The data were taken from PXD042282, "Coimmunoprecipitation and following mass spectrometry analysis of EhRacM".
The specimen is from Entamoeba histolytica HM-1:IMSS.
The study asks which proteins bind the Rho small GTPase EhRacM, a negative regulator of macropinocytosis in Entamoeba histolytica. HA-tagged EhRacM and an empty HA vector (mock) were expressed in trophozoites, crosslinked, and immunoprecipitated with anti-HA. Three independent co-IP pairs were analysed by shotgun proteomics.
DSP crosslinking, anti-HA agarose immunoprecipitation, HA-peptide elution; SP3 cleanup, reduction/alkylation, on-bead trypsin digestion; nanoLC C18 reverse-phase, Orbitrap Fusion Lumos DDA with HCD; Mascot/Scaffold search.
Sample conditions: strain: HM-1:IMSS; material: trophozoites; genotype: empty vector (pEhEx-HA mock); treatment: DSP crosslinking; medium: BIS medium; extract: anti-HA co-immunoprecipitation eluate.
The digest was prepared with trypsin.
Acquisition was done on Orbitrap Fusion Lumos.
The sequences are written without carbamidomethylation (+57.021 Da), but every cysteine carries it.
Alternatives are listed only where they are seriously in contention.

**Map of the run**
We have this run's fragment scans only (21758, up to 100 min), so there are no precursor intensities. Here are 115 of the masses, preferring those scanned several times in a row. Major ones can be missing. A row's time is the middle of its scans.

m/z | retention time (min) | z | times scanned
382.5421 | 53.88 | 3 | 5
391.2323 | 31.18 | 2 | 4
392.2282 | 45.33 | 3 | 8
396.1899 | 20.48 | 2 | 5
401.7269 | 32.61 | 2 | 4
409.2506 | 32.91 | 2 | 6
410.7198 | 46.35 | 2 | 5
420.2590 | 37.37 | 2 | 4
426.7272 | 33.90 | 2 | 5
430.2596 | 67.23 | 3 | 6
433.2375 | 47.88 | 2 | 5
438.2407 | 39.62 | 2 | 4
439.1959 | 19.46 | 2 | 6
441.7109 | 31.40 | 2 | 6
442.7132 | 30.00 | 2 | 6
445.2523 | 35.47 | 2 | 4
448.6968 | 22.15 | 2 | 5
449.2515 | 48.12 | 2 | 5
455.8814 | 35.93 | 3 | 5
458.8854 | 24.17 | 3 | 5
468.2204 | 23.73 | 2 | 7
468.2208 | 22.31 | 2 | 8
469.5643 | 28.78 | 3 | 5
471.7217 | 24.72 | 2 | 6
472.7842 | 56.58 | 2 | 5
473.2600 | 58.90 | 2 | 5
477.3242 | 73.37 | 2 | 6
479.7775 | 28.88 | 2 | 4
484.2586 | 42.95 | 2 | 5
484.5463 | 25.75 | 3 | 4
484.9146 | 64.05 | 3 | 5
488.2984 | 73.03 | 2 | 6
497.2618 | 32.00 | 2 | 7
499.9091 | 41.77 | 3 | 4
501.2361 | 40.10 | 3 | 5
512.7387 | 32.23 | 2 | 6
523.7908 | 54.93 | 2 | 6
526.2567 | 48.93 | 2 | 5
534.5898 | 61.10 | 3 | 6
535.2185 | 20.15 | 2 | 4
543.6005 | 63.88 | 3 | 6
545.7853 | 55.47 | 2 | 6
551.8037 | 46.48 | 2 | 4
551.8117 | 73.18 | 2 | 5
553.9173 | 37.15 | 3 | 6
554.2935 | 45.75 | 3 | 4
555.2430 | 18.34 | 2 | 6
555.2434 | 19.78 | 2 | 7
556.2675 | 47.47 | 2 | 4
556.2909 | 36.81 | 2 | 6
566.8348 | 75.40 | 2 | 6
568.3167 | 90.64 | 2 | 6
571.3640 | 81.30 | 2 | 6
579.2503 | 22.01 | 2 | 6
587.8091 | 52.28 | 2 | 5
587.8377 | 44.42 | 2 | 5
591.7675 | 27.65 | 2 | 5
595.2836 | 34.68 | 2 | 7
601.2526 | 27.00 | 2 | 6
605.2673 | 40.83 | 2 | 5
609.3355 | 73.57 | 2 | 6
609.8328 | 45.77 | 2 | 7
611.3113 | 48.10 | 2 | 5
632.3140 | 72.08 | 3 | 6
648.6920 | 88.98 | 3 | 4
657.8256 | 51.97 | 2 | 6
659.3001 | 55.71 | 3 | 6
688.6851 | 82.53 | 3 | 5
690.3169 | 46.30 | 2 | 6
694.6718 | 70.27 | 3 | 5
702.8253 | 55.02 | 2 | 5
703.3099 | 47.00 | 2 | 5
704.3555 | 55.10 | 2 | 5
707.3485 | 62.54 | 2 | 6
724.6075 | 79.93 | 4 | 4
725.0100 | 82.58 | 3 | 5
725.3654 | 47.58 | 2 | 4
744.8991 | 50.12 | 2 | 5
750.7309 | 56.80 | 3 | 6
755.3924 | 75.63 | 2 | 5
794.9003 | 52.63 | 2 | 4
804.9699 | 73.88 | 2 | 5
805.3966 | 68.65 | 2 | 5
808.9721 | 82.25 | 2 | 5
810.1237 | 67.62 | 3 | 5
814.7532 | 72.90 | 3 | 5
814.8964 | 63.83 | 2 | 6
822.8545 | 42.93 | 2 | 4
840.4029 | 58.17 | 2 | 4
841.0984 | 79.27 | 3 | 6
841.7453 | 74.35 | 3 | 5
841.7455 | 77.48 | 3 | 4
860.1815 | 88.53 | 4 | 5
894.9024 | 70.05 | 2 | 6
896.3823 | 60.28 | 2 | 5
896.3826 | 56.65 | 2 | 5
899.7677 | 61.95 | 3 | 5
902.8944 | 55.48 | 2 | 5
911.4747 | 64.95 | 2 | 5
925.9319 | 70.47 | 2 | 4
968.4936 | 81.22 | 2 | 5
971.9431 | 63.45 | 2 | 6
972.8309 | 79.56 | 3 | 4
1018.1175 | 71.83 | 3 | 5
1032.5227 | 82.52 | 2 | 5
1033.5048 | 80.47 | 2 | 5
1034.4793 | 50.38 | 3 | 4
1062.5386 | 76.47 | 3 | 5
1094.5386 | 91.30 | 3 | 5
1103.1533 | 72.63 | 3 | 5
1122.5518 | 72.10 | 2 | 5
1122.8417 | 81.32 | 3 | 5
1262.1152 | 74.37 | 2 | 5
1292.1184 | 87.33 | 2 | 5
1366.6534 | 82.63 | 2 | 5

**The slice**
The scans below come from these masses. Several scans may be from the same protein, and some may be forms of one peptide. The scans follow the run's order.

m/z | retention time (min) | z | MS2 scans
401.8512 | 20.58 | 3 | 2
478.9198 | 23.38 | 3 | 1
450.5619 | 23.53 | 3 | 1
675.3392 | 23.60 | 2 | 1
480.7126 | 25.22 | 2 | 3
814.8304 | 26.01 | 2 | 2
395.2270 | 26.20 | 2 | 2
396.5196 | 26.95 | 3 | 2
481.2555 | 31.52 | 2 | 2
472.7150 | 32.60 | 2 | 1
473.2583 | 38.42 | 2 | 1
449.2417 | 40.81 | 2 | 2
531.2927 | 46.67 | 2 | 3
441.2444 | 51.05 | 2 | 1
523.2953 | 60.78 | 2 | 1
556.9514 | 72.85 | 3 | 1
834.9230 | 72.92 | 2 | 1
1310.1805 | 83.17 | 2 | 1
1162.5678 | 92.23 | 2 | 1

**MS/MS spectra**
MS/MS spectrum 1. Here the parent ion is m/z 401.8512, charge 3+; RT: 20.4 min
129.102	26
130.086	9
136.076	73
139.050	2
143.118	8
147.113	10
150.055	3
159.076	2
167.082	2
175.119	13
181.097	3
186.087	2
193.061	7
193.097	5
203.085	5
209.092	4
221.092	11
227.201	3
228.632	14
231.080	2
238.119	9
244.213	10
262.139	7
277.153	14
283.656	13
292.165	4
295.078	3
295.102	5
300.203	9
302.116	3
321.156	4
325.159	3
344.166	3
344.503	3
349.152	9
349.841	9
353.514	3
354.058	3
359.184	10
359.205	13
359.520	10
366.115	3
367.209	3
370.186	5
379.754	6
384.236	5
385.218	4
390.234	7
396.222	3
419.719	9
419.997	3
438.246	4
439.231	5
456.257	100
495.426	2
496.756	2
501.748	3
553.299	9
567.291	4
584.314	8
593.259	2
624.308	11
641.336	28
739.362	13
Possible identities:
  M(+15.99)M(+15.99)AVGEYKDK	0.99
Peak annotations: 129.10 (y1-H2O); 130.09 (y1-NH3); 136.08 (imm. Y); 147.11 (y1); 231.08 (b2-CH4SO); 262.14 (y2); 277.15 (y4^2); 295.08 (b2); 302.12 (b3-CH4SO); 366.12 (b3); 370.19 (y6^2); 390.23 (y3); 419.72 (y7^2); 553.30 (y4); 739.36 (y6)
Likely co-fragmented peptide: YGQPPSR/2 at m/z 402.70, with 175.12 (y1); 221.09 (b2); 349.15 (b3); 359.21 (y3); 456.26 (y4); 584.31 (y5); 641.34 (y6)

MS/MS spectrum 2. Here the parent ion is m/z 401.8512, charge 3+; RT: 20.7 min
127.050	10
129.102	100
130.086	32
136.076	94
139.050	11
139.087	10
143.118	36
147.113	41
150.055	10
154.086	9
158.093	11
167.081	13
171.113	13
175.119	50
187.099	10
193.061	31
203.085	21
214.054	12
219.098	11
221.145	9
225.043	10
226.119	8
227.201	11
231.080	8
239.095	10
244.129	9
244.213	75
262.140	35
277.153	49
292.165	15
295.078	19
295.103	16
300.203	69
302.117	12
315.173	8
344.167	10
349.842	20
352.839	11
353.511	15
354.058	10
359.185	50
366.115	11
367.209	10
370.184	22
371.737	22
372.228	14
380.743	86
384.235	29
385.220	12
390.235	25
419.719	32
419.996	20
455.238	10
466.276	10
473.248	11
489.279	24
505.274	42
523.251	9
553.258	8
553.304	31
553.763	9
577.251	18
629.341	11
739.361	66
Same precursor as scan 1 and at about the same time. Shared peaks include that scan's y1, y2, y3, y4, y4^2, y6, y6^2 and y7^2.
Possible identities:
  M(+15.99)M(+15.99)AVGEYKDK	0.99
Peak annotations: 129.10 (y1-H2O); 130.09 (y1-NH3); 136.08 (imm. Y); 147.11 (y1); 231.08 (b2-CH4SO); 244.13 (y2-H2O); 262.14 (y2); 277.15 (y4^2); 295.08 (b2); 302.12 (b3-CH4SO); 352.84 (y9^3); 366.12 (b3); 370.18 (y6^2); 372.23 (y3-H2O); 390.24 (y3); 419.72 (y7^2); 455.24 (y8^2); 553.30 (y4); 739.36 (y6)

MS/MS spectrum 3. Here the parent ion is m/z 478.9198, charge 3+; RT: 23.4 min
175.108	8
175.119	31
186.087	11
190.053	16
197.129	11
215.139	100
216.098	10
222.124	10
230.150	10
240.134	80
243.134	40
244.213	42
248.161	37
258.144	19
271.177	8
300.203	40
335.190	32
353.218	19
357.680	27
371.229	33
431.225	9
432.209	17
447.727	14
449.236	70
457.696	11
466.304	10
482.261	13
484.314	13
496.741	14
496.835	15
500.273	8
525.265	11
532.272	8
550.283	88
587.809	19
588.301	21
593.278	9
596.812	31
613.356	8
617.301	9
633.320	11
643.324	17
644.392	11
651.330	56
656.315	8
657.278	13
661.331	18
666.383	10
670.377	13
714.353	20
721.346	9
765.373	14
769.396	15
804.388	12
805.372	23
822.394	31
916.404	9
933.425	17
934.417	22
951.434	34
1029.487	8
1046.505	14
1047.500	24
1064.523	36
Possible identities:
  LEKLEGNTTNSTK	0.99
Peak annotations: 215.14 (a2); 216.10 (NT internal); 230.15 (y2-H2O); 240.13 (EK-H2O internal); 243.13 (b2); 248.16 (y2); 258.14 (EK internal); 335.19 (y3); 353.22 (b3-H2O); 371.23 (b3); 431.23 (y4-H2O); 432.21 (y4-NH3); 449.24 (y4); 466.30 (b4-H2O); 484.31 (b4); 500.27 (EKLE internal); 532.27 (y5-H2O); 550.28 (y5); 587.81 (y11-H2O^2); 588.30 (y11-NH3^2); 596.81 (y11^2); 613.36 (b5); 633.32 (y6-H2O); 651.33 (y6); 661.33 (y12^2); 670.38 (b6); 765.37 (y7); 804.39 (y8-H2O); 805.37 (y8-NH3); 822.39 (y8); 933.43 (y9-H2O); 934.42 (y9-NH3); 951.43 (y9); 1046.51 (y10-H2O); 1047.50 (y10-NH3); 1064.52 (y10)

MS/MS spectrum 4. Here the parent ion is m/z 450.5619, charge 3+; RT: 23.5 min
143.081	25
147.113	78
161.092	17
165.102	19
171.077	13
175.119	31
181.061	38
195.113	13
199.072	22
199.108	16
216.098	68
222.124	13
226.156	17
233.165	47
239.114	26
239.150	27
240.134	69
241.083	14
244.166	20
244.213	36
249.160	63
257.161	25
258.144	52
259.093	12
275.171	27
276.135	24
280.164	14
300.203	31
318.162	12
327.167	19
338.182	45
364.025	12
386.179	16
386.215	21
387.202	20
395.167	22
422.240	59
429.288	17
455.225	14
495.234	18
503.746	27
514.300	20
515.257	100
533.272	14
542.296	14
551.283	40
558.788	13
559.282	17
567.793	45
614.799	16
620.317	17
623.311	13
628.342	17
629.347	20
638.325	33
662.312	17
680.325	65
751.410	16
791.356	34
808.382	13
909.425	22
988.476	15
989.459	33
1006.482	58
Possible identities:
  SQKPTQEEFQK	0.99
Peak annotations: 147.11 (y1); 199.07 (b2-NH3); 199.11 (PT internal); 216.10 (b2); 226.16 (KP internal); 241.08 (EE-H2O internal); 257.16 (y2-H2O); 258.14 (y2-NH3); 259.09 (EE internal); 275.17 (y2); 276.14 (FQ internal); 327.17 (b3-NH3); 422.24 (y3); 495.23 (y8-NH3^2); 503.75 (y8^2); 514.30 (a5); 533.27 (y4-H2O); 542.30 (b5); 551.28 (y4); 558.79 (y9-H2O^2); 559.28 (y9-NH3^2); 567.79 (y9^2); 623.31 (y10-NH3^2); 662.31 (y5-H2O); 680.33 (y5); 791.36 (y6-NH3); 808.38 (y6); 909.43 (y7); 988.48 (y8-H2O); 989.46 (y8-NH3); 1006.48 (y8)

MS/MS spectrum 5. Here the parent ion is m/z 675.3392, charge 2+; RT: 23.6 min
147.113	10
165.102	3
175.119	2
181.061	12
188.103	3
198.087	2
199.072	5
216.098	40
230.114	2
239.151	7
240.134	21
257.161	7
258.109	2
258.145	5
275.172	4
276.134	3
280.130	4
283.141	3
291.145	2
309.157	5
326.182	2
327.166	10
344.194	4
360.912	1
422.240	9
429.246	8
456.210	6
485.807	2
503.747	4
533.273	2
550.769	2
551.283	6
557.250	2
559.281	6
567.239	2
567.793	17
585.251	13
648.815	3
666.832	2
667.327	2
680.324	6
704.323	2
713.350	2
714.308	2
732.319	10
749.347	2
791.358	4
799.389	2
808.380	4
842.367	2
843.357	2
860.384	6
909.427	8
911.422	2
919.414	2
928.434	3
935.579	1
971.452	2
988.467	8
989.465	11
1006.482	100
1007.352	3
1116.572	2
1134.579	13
The same neutral mass as scan 4, in a different charge state and at about the same time. Shared peaks include that scan's y3, y4, y5, y6, y7, y8, y8^2 and y9^2.
Possible identities:
  SQKPTQEEFQK	0.99
Peak annotations: 147.11 (y1); 188.10 (a2); 198.09 (b2-H2O); 199.07 (b2-NH3); 216.10 (b2); 230.11 (TQ internal); 257.16 (y2-H2O); 258.11 (QE internal); 258.15 (y2-NH3); 275.17 (y2); 276.13 (FQ internal); 326.18 (b3-H2O); 327.17 (b3-NH3); 344.19 (b3); 422.24 (y3); 456.21 (b8-NH3^2); 503.75 (y8^2); 533.27 (y4-H2O); 551.28 (y4); 559.28 (y9-NH3^2); 567.79 (y9^2); 585.25 (PTQEE internal); 666.83 (precursor-NH3^2); 667.33 (precursor-NH3^2 iso1); 680.32 (y5); 732.32 (PTQEEF internal); 791.36 (y6-NH3); 799.39 (b7); 808.38 (y6); 909.43 (y7); 928.43 (b8); 988.47 (y8-H2O); 989.47 (y8-NH3); 1006.48 (y8); 1116.57 (y9-H2O); 1134.58 (y9)

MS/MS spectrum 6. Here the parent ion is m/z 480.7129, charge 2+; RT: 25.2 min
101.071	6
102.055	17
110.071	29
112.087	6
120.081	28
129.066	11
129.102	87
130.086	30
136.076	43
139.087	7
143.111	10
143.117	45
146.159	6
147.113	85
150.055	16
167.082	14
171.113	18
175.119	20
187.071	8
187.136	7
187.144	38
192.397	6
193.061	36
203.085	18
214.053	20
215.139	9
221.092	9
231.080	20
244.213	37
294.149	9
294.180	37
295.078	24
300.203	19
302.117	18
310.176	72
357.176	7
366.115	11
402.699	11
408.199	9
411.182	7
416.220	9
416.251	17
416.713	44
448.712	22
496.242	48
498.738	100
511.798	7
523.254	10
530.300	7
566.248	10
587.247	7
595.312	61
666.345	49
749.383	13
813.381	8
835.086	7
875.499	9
Relative to scan 1, this peptide measures about 243.12 Da lighter. The peaks in common include scan 1's b2, b3 and y1. Shifted by that mass: that scan's y4 to 310.18 (y2 here), y6 to 496.24 (y4 here).
Possible identities:
  M(+15.99)M(+15.99)AVGEYK	0.99
Peak annotations: 102.06 (imm. E); 129.10 (y1-H2O); 130.09 (y1-NH3); 136.08 (imm. Y); 147.11 (y1); 231.08 (b2-CH4SO); 295.08 (b2); 302.12 (b3-CH4SO); 310.18 (y2); 357.18 (AVGE internal); 366.12 (b3); 448.71 (precursor-CH4SO^2); 496.24 (y4); 587.25 (b6-CH4SO); 595.31 (y5); 666.35 (y6); 749.38 (y7-CH4SO); 813.38 (y7)

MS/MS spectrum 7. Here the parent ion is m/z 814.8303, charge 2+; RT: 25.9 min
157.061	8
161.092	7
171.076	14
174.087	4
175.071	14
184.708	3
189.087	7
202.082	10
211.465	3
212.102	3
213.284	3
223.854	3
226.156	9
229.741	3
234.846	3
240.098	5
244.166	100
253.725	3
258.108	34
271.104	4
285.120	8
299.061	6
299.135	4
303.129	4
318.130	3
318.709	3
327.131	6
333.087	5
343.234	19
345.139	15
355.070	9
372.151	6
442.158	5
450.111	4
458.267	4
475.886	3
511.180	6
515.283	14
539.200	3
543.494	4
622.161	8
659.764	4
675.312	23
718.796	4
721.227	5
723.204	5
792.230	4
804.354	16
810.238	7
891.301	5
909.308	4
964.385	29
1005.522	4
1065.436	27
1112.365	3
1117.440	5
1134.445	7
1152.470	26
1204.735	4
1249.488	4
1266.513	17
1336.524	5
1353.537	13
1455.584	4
Possible identities:
  SSTSNSTCECGDVPK	0.99
Peak annotations: 157.06 (b2-H2O); 161.09 (ST-CO internal); 171.08 (ST-H2O internal); 174.09 (SN-CO internal); 175.07 (b2); 189.09 (ST internal); 202.08 (SN internal); 226.16 (y2-H2O); 244.17 (y2); 258.11 (b3-H2O); 285.12 (TSN-H2O internal); 303.13 (TSN internal); 333.09 (CGD internal); 343.23 (y3); 345.14 (b4-H2O); 450.11 (CEC internal); 458.27 (y4); 515.28 (y5); 675.31 (y6); 718.80 (y13-H2O^2); 804.35 (y7); 964.39 (y8); 1065.44 (y9); 1134.45 (y10-H2O); 1152.47 (y10); 1249.49 (y11-NH3); 1266.51 (y11); 1336.52 (y12-NH3); 1353.54 (y12)

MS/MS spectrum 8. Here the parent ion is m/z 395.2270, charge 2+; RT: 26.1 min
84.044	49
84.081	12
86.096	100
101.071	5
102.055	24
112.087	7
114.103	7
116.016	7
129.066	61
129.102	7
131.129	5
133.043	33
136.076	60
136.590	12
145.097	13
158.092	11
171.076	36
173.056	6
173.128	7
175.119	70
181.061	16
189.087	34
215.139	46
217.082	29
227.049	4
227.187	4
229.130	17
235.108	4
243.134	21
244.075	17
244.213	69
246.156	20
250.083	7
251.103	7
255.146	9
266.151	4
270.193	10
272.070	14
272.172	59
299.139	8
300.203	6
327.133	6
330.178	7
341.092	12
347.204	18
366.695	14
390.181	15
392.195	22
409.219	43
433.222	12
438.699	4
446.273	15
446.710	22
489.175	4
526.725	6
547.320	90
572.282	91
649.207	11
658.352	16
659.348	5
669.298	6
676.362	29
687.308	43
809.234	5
Possible identities:
  LETVTAR	0.99
Peak annotations: 84.04 (imm. E-H2O); 86.10 (imm. L/I); 102.06 (imm. E); 112.09 (imm. R-NH3); 158.09 (y1-NH3); 175.12 (y1); 215.14 (a2); 229.13 (y2-NH3); 243.13 (b2); 246.16 (y2); 330.18 (y3-NH3); 347.20 (y3); 446.27 (y4); 547.32 (y5); 658.35 (y6-H2O); 676.36 (y6)

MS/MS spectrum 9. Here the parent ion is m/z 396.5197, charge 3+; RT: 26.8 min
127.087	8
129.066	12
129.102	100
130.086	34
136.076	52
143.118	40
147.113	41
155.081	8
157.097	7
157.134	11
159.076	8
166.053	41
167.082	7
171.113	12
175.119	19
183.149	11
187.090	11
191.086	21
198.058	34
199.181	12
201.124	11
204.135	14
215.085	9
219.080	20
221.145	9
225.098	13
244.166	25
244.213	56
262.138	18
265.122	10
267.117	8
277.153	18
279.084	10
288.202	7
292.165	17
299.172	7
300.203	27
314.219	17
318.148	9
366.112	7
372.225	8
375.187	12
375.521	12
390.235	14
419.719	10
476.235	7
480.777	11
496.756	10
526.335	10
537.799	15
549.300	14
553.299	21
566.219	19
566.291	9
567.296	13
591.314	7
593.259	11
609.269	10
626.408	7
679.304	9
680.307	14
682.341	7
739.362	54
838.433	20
Compared with scan 1, the neutral mass is about 15.99 Da lighter. Shared peaks include scan 1's y1, y2, y3, y4, y4^2, y6 and y7^2. Shifted by that mass: that scan's b2 to 279.08.
Possible identities:
  M(+15.99)MAVGEYKDK	0.70
  MM(+15.99)AVGEYKDK	0.30
The doubt is over which residue is modified.
Peak annotations for the leading candidate: 129.10 (y1-H2O); 130.09 (y1-NH3); 136.08 (imm. Y); 147.11 (y1); 215.09 (b2-CH4SO); 262.14 (y2); 277.15 (y4^2); 279.08 (b2); 372.23 (y3-H2O); 375.19 (precursor-CH4SO^3); 375.52 (precursor-CH4SO^3 iso1); 390.24 (y3); 419.72 (y7^2); 553.30 (y4); 682.34 (y5); 739.36 (y6); 838.43 (y7)

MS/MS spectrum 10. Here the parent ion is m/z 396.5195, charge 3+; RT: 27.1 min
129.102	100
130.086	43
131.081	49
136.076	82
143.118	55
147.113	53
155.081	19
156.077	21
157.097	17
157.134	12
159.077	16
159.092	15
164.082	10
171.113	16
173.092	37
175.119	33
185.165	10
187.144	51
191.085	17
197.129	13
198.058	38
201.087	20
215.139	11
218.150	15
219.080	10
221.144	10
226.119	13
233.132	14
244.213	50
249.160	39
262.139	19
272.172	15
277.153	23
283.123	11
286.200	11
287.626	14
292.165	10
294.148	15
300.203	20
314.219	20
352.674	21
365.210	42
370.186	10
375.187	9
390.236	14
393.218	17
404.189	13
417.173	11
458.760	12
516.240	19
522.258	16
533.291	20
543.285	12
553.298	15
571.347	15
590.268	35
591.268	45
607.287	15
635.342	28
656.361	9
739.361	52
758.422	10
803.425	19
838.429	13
Compared with scan 1, the neutral mass is about 16.00 Da lighter. Recurring here: scan 1's y1, y2, y3, y4, y4^2, y6 and y6^2.
Possible identities:
  M(+15.99)MAVGEYKDK	0.60
  MM(+15.99)AVGEYKDK	0.35
The doubt is over which residue is modified.
Peak annotations for the leading candidate: 129.10 (y1-H2O); 130.09 (y1-NH3); 136.08 (imm. Y); 147.11 (y1); 262.14 (y2); 277.15 (y4^2); 370.19 (y6^2); 375.19 (precursor-CH4SO^3); 390.24 (y3); 553.30 (y4); 739.36 (y6); 838.43 (y7)

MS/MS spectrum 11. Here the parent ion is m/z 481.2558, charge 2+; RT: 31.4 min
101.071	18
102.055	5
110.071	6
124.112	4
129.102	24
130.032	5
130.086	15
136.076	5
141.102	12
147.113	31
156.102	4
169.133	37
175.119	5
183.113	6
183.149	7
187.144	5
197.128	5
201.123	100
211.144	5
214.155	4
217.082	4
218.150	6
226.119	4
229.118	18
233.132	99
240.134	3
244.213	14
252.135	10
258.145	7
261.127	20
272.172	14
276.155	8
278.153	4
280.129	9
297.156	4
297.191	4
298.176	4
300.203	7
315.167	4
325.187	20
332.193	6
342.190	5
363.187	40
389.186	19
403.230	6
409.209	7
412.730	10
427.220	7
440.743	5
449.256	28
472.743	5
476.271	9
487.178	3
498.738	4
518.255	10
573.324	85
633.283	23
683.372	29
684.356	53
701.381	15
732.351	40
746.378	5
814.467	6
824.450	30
Possible identities:
  M(+15.99)IQPISEK	0.99
Peak annotations: 101.07 (imm. Q); 102.06 (imm. E); 129.10 (y1-H2O); 130.09 (y1-NH3); 147.11 (y1); 183.11 (IS-H2O internal); 183.15 (PI-CO internal); 197.13 (b2-CH4SO); 201.12 (IS internal); 211.14 (PI internal); 217.08 (SE internal); 226.12 (QP internal); 233.13 (a2); 258.15 (y2-H2O); 261.13 (b2); 276.16 (y2); 298.18 (PIS internal); 325.19 (b3-CH4SO); 342.19 (y6-H2O^2); 363.19 (y3); 389.19 (b3); 427.22 (PISE internal); 449.26 (precursor-CH4SO^2); 472.74 (precursor-NH3^2); 476.27 (y4); 573.32 (y5); 683.37 (y6-H2O); 684.36 (y6-NH3); 701.38 (y6); 814.47 (y7)

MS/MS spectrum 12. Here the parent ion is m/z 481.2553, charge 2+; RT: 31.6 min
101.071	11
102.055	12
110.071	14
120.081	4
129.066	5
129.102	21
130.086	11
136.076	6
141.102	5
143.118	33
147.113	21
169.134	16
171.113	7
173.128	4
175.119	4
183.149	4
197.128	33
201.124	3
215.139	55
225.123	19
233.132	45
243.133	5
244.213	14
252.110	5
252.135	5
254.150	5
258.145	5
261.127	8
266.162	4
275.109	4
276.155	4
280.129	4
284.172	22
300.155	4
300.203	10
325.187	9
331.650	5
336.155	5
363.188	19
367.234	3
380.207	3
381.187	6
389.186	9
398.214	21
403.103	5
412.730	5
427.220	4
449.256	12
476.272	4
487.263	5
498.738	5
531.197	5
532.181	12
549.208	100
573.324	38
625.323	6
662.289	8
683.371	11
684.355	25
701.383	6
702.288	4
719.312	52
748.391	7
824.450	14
Same precursor as scan 11 and at about the same time. Shared peaks include scan 11's b2, b3, y1, y2, y3, y4, y5 and y6.
Possible identities:
  M(+15.99)IQPISEK	0.99
Peak annotations: 101.07 (imm. Q); 102.06 (imm. E); 129.10 (y1-H2O); 130.09 (y1-NH3); 147.11 (y1); 197.13 (b2-CH4SO); 233.13 (a2); 258.15 (y2-H2O); 261.13 (b2); 276.16 (y2); 325.19 (b3-CH4SO); 363.19 (y3); 389.19 (b3); 427.22 (PISE internal); 449.26 (precursor-CH4SO^2); 476.27 (y4); 573.32 (y5); 683.37 (y6-H2O); 684.36 (y6-NH3); 701.38 (y6)

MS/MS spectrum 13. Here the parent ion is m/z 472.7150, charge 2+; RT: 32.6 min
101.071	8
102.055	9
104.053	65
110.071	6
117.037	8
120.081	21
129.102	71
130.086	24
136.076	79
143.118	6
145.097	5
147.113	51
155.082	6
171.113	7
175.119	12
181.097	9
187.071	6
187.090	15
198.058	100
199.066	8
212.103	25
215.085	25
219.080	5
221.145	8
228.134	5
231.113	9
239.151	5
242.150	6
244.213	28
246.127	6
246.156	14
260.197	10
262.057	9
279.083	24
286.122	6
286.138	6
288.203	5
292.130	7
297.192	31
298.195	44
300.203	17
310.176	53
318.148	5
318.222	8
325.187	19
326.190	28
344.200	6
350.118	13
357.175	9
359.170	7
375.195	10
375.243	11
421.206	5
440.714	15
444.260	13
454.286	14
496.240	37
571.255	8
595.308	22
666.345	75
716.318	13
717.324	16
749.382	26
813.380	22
Relative to scan 6, the neutral mass is about 16.00 Da lighter. The peaks in common include that scan's y1, y2, y4, y5, y6 and y7. Shifted by that mass: scan 6's b2 to 279.08, b3 to 350.12.
Possible identities:
  MM(+15.99)AVGEYK	0.95
Peak annotations: 102.06 (imm. E); 104.05 (imm. M); 129.10 (y1-H2O); 130.09 (y1-NH3); 136.08 (imm. Y); 147.11 (y1); 215.09 (b2-CH4SO); 228.13 (AVG internal); 279.08 (b2); 286.12 (b3-CH4SO); 286.14 (VGE internal); 310.18 (y2); 318.15 (M(+15.99)AV internal); 350.12 (b3); 357.18 (AVGE internal); 421.21 (y3-H2O); 440.71 (precursor-CH4SO^2); 496.24 (y4); 571.26 (b6-CH4SO); 595.31 (y5); 666.35 (y6); 749.38 (y7-CH4SO); 813.38 (y7)

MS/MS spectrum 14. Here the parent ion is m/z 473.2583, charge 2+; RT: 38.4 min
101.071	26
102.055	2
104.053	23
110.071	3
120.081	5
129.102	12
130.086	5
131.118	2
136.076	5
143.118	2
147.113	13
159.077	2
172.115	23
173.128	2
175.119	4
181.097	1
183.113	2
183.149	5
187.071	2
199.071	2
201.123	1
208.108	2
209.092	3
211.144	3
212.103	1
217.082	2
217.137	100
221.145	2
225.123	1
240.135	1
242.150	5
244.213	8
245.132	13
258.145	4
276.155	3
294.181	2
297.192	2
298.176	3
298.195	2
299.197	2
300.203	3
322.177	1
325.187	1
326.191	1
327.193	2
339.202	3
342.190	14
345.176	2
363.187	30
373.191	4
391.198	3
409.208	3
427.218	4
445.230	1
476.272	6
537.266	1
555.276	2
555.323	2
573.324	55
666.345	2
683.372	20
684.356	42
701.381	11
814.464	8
Relative to scan 12, this peptide measures about 15.99 Da lighter. Shared peaks include that scan's y1, y2, y3, y4, y5 and y6. Moved by the same mass: scan 12's b2 to 245.13, b3 to 373.19.
Possible identities:
  MIQPISEK	0.99
Peak annotations: 101.07 (imm. Q); 102.06 (imm. E); 104.05 (imm. M); 129.10 (y1-H2O); 130.09 (y1-NH3); 147.11 (y1); 173.13 (IS-CO internal); 183.11 (IS-H2O internal); 183.15 (PI-CO internal); 199.07 (SE-H2O internal); 201.12 (IS internal); 211.14 (PI internal); 217.08 (SE internal); 217.14 (a2); 242.15 (IQ internal); 245.13 (b2); 258.15 (y2-H2O); 276.16 (y2); 298.18 (PIS internal); 339.20 (IQP internal); 342.19 (y6-H2O^2); 345.18 (y3-H2O); 363.19 (y3); 373.19 (b3); 427.22 (PISE internal); 476.27 (y4); 573.32 (y5); 683.37 (y6-H2O); 684.36 (y6-NH3); 701.38 (y6); 814.46 (y7)

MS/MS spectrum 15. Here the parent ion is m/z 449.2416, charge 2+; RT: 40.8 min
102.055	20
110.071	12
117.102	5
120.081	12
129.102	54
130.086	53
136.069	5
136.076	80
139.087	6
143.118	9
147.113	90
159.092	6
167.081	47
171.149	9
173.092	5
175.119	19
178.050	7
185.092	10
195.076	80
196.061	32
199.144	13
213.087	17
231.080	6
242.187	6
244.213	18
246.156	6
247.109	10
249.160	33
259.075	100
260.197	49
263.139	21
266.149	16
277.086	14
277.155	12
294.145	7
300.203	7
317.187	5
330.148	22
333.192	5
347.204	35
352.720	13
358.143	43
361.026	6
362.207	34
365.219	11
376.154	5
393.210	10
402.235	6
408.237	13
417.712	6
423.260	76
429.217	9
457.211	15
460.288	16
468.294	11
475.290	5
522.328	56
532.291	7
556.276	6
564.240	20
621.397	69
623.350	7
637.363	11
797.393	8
Possible identities:
  EM(+15.99)VVYIK	0.99
Peak annotations: 102.06 (a1); 129.10 (y1-H2O); 130.09 (y1-NH3); 136.08 (imm. Y); 147.11 (y1); 171.15 (VV-CO internal); 199.14 (VV internal); 213.09 (b2-CH4SO); 242.19 (y2-H2O); 247.11 (M(+15.99)V internal); 249.16 (YI-CO internal); 259.08 (b2-H2O); 260.20 (y2); 263.14 (VY internal); 277.09 (b2); 277.16 (YI internal); 358.14 (b3-H2O); 362.21 (VVY internal); 376.15 (b3); 423.26 (y3); 457.21 (b4-H2O); 475.29 (VVYI internal); 522.33 (y4); 621.40 (y5)

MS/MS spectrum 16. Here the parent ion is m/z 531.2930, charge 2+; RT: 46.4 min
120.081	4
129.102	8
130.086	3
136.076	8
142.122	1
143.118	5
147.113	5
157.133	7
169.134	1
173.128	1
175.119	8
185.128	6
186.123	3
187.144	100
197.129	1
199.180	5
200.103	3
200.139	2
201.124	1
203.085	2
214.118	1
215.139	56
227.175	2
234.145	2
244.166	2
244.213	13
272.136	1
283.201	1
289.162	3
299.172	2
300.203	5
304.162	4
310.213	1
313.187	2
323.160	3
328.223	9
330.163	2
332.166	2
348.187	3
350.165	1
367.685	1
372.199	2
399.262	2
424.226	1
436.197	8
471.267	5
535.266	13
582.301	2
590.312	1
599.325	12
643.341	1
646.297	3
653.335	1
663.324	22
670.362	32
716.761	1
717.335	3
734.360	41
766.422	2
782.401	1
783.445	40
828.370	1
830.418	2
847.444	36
Possible identities:
  TLLAQVM(+15.99)NR	0.99
Peak annotations: 157.13 (LA-CO internal); 175.12 (y1); 185.13 (LA internal); 187.14 (a2); 197.13 (b2-H2O); 199.18 (LL-CO internal); 200.10 (AQ internal); 215.14 (b2); 227.18 (LL internal); 272.14 (y2-NH3); 289.16 (y2); 299.17 (AQV internal); 310.21 (b3-H2O); 313.19 (LAQ internal); 328.22 (b3); 332.17 (y5^2); 367.69 (y6^2); 372.20 (y3-CH4SO); 399.26 (b4); 424.23 (y7^2); 436.20 (y3); 471.27 (y4-CH4SO); 535.27 (y4); 599.33 (y5-CH4SO); 646.30 (y5-NH3); 663.32 (y5); 670.36 (y6-CH4SO); 717.34 (y6-NH3); 734.36 (y6); 783.45 (y7-CH4SO); 830.42 (y7-NH3); 847.44 (y7)

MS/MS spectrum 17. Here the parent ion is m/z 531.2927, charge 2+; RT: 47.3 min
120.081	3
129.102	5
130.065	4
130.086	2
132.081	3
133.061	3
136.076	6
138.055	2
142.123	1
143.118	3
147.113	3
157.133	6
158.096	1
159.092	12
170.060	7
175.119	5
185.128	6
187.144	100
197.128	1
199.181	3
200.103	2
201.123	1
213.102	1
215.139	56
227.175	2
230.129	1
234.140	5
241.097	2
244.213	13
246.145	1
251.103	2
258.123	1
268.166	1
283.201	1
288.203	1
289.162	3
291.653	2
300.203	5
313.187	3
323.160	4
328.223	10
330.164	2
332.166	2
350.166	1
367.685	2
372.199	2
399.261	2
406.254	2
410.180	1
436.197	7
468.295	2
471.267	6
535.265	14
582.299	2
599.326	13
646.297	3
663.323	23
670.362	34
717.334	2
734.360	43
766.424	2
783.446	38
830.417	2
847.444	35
Same precursor as scan 16. Shared peaks include that scan's y2, y3, y4, y5, y5^2, y6, y6^2 and y7.
Possible identities:
  TLLAQVM(+15.99)NR	0.99
Peak annotations: 157.13 (LA-CO internal); 175.12 (y1); 185.13 (LA internal); 187.14 (a2); 197.13 (b2-H2O); 199.18 (LL-CO internal); 200.10 (AQ internal); 215.14 (b2); 227.18 (LL internal); 289.16 (y2); 313.19 (LAQ internal); 328.22 (b3); 332.17 (y5^2); 367.69 (y6^2); 372.20 (y3-CH4SO); 399.26 (b4); 436.20 (y3); 471.27 (y4-CH4SO); 535.27 (y4); 599.33 (y5-CH4SO); 646.30 (y5-NH3); 663.32 (y5); 670.36 (y6-CH4SO); 717.33 (y6-NH3); 734.36 (y6); 783.45 (y7-CH4SO); 830.42 (y7-NH3); 847.44 (y7)

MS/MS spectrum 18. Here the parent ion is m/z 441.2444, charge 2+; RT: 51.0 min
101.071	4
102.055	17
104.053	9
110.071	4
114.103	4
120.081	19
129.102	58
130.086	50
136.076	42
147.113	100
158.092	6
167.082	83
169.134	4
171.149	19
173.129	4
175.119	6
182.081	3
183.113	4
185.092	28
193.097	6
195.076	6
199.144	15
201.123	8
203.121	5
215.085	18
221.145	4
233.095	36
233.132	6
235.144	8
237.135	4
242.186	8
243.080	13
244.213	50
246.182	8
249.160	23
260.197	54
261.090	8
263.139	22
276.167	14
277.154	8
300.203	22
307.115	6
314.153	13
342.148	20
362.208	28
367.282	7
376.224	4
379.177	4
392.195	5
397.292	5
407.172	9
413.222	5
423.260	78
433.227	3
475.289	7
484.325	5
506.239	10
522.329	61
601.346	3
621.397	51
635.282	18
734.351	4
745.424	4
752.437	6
Compared with scan 15, the neutral mass is about 15.99 Da lighter. Shared peaks include scan 15's y1, y2, y3, y4 and y5. Moved by the same mass: that scan's b2 to 261.09.
Possible identities:
  EMVVYIK	0.99
Peak annotations: 102.06 (a1); 104.05 (imm. M); 129.10 (y1-H2O); 130.09 (y1-NH3); 136.08 (imm. Y); 147.11 (y1); 171.15 (VV-CO internal); 199.14 (VV internal); 233.10 (a2); 235.14 (VY-CO internal); 242.19 (y2-H2O); 243.08 (b2-H2O); 249.16 (YI-CO internal); 260.20 (y2); 261.09 (b2); 263.14 (VY internal); 277.15 (YI internal); 342.15 (b3-H2O); 362.21 (VVY internal); 376.22 (VYI internal); 423.26 (y3); 475.29 (VVYI internal); 522.33 (y4); 621.40 (y5); 752.44 (y6)

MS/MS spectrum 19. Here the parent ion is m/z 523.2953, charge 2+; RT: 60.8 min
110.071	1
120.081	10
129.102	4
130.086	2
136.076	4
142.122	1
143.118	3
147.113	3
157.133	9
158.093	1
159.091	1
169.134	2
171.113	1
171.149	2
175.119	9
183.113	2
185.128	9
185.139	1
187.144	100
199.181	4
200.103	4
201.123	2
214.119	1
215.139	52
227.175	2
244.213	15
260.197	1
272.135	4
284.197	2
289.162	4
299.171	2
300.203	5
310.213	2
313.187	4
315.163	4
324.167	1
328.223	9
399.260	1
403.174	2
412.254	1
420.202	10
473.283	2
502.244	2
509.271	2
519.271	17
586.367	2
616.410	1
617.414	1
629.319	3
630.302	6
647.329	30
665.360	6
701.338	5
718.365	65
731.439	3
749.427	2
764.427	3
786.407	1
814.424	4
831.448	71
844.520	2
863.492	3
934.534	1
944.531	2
Compared with scan 17, this peptide measures about 15.99 Da lighter. The peaks in common include that scan's b2, b3, b4, y1 and y2. Shifted by that mass, divided by the ion's charge: that scan's y3 to 420.20, y4 to 519.27, y5 to 647.33, y5^2 to 324.17, y6 to 718.37.
Possible identities:
  TLLAQVMNR	0.99
Peak annotations: 157.13 (LA-CO internal); 158.09 (y1-NH3); 175.12 (y1); 185.13 (LA internal); 187.14 (a2); 199.18 (LL-CO internal); 200.10 (AQ internal); 215.14 (b2); 227.18 (LL internal); 272.14 (y2-NH3); 289.16 (y2); 299.17 (AQV internal); 310.21 (b3-H2O); 313.19 (LAQ internal); 324.17 (y5^2); 328.22 (b3); 399.26 (b4); 403.17 (y3-NH3); 412.25 (LAQV internal); 420.20 (y3); 502.24 (y4-NH3); 519.27 (y4); 630.30 (y5-NH3); 647.33 (y5); 701.34 (y6-NH3); 718.37 (y6); 814.42 (y7-NH3); 831.45 (y7); 944.53 (y8)

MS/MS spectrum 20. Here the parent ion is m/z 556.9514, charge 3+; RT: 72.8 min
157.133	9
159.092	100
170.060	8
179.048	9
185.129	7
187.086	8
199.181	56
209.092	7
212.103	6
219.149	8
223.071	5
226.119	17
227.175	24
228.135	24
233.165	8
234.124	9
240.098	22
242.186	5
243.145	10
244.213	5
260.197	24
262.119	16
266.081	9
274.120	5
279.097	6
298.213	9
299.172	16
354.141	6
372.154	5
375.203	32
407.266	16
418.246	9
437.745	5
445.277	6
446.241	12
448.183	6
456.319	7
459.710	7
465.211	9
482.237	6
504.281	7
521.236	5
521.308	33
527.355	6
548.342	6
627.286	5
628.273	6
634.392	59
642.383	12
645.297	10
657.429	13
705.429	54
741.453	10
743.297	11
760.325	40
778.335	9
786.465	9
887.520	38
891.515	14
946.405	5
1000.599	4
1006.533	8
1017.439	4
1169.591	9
Possible identities:
  EQNKYDWALNFIK	0.99
Peak annotations: 157.13 (AL-CO internal); 159.09 (imm. W); 185.13 (AL internal); 228.14 (LN internal); 234.12 (NF-CO internal); 240.10 (b2-H2O); 242.19 (y2-H2O); 243.15 (NK internal); 260.20 (y2); 262.12 (NF internal); 279.10 (YD internal); 299.17 (ALN internal); 354.14 (b3-H2O); 372.15 (b3); 375.20 (LNF internal); 407.27 (y3); 437.75 (y7-NH3^2); 446.24 (ALNF internal); 482.24 (b4-H2O); 504.28 (y4-NH3); 521.24 (NKYD internal); 521.31 (y4); 634.39 (y5); 645.30 (b5-H2O); 705.43 (y6); 760.33 (b6-H2O); 778.34 (b6); 891.52 (y7); 946.41 (b7-H2O); 1006.53 (y8); 1017.44 (b8-H2O); 1169.59 (y9)
Likely co-fragmented peptide: LLTEVLNAIK/2 at m/z 557.35, with 227.18 (b2); 445.28 (y4); 657.43 (y6); 887.52 (y8); 1000.60 (y9)

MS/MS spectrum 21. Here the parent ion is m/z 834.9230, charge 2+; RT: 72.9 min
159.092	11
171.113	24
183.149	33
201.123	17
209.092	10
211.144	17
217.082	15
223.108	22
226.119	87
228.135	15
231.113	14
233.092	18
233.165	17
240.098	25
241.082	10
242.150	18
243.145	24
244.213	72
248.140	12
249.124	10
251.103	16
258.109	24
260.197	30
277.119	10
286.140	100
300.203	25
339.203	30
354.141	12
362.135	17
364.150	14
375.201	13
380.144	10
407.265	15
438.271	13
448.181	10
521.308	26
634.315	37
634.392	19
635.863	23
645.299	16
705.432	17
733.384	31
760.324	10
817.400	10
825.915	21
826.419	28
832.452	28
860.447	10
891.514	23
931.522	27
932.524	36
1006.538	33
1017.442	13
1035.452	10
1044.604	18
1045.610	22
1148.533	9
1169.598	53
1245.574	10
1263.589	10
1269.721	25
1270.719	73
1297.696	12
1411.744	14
The same neutral mass as scan 20, in a different charge state and at about the same time. The peaks in common include that scan's y2, y3, y4, y5, y6, y7, y8 and y9.
Possible identities:
  EQNKYDWALNFIK	0.99
Peak annotations: 159.09 (imm. W); 240.10 (b2-H2O); 241.08 (b2-NH3); 258.11 (b2); 260.20 (y2); 354.14 (b3-H2O); 375.20 (LNF internal); 407.27 (y3); 521.31 (y4); 634.39 (y5); 645.30 (b5-H2O); 705.43 (y6); 760.32 (b6-H2O); 825.92 (precursor-H2O^2); 826.42 (precursor-NH3^2); 891.51 (y7); 1006.54 (y8); 1017.44 (b8-H2O); 1035.45 (b8); 1148.53 (b9); 1169.60 (y9); 1297.70 (y10); 1411.74 (y11)
Likely co-fragmented peptide: GIDLPQIVVVGSQSAGK/2 at m/z 834.47, with 171.11 (b2); 286.14 (b3); 634.32 (y7); 733.38 (y8); 832.45 (y9); 931.52 (y10); 1044.60 (y11); 1269.72 (y13)

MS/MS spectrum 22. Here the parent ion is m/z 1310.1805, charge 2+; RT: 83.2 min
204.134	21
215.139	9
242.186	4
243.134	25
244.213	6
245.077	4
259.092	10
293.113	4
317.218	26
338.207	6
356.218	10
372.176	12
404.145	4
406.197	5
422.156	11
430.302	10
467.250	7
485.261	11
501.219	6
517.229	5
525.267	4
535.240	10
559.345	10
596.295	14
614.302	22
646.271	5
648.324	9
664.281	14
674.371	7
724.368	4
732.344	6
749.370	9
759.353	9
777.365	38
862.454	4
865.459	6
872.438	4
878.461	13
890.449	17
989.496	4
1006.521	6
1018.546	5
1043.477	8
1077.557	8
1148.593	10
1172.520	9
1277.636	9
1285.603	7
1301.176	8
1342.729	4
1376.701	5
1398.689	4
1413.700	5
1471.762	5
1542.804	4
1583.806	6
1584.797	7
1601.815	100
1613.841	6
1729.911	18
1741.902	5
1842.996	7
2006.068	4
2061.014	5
Possible identities:
  ELIEEYLKPQVEAAQGFDEILGK	0.99
Peak annotations: 204.13 (y2); 215.14 (a2); 242.19 (LK internal); 243.13 (b2); 245.08 (DE internal); 259.09 (EE internal); 293.11 (EY internal); 317.22 (y3); 338.21 (b3-H2O); 356.22 (b3); 372.18 (IEE internal); 404.15 (EEY-H2O internal); 406.20 (EYL internal); 422.16 (EEY internal); 430.30 (y4); 467.25 (b4-H2O); 485.26 (b4); 525.27 (PQVEA internal); 535.24 (IEEY internal); 559.35 (y5); 596.30 (b5-H2O); 614.30 (b5); 674.37 (y6); 749.37 (a6); 759.35 (b6-H2O); 777.37 (b6); 862.45 (b15-H2O^2); 865.46 (y16^2); 872.44 (b7-H2O); 878.46 (y8); 890.45 (b7); 989.50 (y9-NH3); 1006.52 (y9); 1018.55 (b8); 1077.56 (y10); 1148.59 (y11); 1277.64 (y12); 1301.18 (precursor-H2O^2); 1342.73 (b11); 1376.70 (y13); 1471.76 (b12); 1542.80 (b13); 1583.81 (y15-H2O); 1584.80 (y15-NH3); 1601.82 (y15); 1613.84 (b14); 1729.91 (y16); 1741.90 (b15); 1843.00 (y17); 2006.07 (y18); 2061.01 (b18)

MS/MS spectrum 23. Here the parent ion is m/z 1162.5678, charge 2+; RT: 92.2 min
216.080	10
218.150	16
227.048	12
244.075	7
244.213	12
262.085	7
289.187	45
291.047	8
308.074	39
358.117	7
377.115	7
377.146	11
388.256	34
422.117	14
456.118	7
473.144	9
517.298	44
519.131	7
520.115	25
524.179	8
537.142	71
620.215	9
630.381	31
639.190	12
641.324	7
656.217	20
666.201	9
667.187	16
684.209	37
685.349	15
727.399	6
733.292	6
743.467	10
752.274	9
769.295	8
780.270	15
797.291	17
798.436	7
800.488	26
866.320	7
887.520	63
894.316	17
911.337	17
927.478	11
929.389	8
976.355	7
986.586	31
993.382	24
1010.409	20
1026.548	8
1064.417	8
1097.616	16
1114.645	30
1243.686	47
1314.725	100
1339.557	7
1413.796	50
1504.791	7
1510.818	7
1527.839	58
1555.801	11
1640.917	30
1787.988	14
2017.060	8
Possible identities:
  CM(+15.99)NDFLNVAEQVSGLIEVAAK	0.99
Peak annotations: 218.15 (y2); 244.08 (b2-CH4SO); 262.09 (M(+15.99)N internal); 289.19 (y3); 308.07 (b2); 358.12 (b3-CH4SO); 377.12 (M(+15.99)ND internal); 377.15 (NDF internal); 388.26 (y4); 422.12 (b3); 473.14 (b4-CH4SO); 517.30 (y5); 519.13 (b4-H2O); 520.12 (b4-NH3); 524.18 (M(+15.99)NDF internal); 537.14 (b4); 620.22 (b5-CH4SO); 630.38 (y6); 656.22 (a5); 666.20 (b5-H2O); 667.19 (b5-NH3); 684.21 (b5); 733.29 (b6-CH4SO); 743.47 (y7); 769.30 (a6); 780.27 (b6-NH3); 797.29 (b6); 800.49 (y8); 887.52 (y9); 894.32 (b7-NH3); 911.34 (b7); 986.59 (y10); 993.38 (b8-NH3); 1010.41 (b8); 1064.42 (b9-NH3); 1097.62 (y11-NH3); 1114.65 (y11); 1243.69 (y12); 1314.73 (y13); 1413.80 (y14); 1510.82 (y15-NH3); 1527.84 (y15); 1640.92 (y16); 1787.99 (y17); 2017.06 (y19)

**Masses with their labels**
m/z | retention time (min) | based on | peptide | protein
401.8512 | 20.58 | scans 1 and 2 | M(+15.99)M(+15.99)AVGEYKDK | Adenylyl cyclase-associated protein (C4M295)
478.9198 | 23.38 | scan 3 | LEKLEGNTTNSTK | Adenylyl cyclase-associated protein (C4M295)
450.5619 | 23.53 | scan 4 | SQKPTQEEFQK | Adenylyl cyclase-associated protein (C4M295)
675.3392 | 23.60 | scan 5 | SQKPTQEEFQK | Adenylyl cyclase-associated protein (C4M295)
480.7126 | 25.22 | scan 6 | M(+15.99)M(+15.99)AVGEYK | Adenylyl cyclase-associated protein (C4M295)
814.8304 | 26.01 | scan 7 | SSTSNSTCECGDVPK | Adenylyl cyclase-associated protein (C4M295)
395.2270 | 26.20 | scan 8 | LETVTAR | Adenylyl cyclase-associated protein (C4M295)
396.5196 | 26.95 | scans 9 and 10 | M(+15.99)MAVGEYKDK (site uncertain) | Adenylyl cyclase-associated protein (C4M295)
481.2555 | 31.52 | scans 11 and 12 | M(+15.99)IQPISEK | Adenylyl cyclase-associated protein (C4M295)
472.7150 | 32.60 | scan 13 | MM(+15.99)AVGEYK | Adenylyl cyclase-associated protein (C4M295)
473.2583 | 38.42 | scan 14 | MIQPISEK | Adenylyl cyclase-associated protein (C4M295)
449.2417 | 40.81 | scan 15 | EM(+15.99)VVYIK | Adenylyl cyclase-associated protein (C4M295)
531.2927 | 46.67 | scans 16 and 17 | TLLAQVM(+15.99)NR | Adenylyl cyclase-associated protein (C4M295)
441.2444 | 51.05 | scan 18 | EMVVYIK | Adenylyl cyclase-associated protein (C4M295)
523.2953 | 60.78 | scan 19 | TLLAQVMNR | Adenylyl cyclase-associated protein (C4M295)
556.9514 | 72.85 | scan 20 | EQNKYDWALNFIK | Adenylyl cyclase-associated protein (C4M295)
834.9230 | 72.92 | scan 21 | EQNKYDWALNFIK | Adenylyl cyclase-associated protein (C4M295)
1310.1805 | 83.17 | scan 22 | ELIEEYLKPQVEAAQGFDEILGK | Adenylyl cyclase-associated protein (C4M295)
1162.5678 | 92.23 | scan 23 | CM(+15.99)NDFLNVAEQVSGLIEVAAK | Adenylyl cyclase-associated protein (C4M295)

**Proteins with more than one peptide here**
- Scans 1, 2, 3, 4, 5, 6, 7, 8, 9, 10, 11, 12, 13, 14, 15, 16, 17, 18, 19, 20, 21, 22 and 23: 12 peptides of Adenylyl cyclase-associated protein (EHI_136150, C4M295). These scans cover residues 9-52, 59-131, 186-198 and 202-208 of its 478 residues.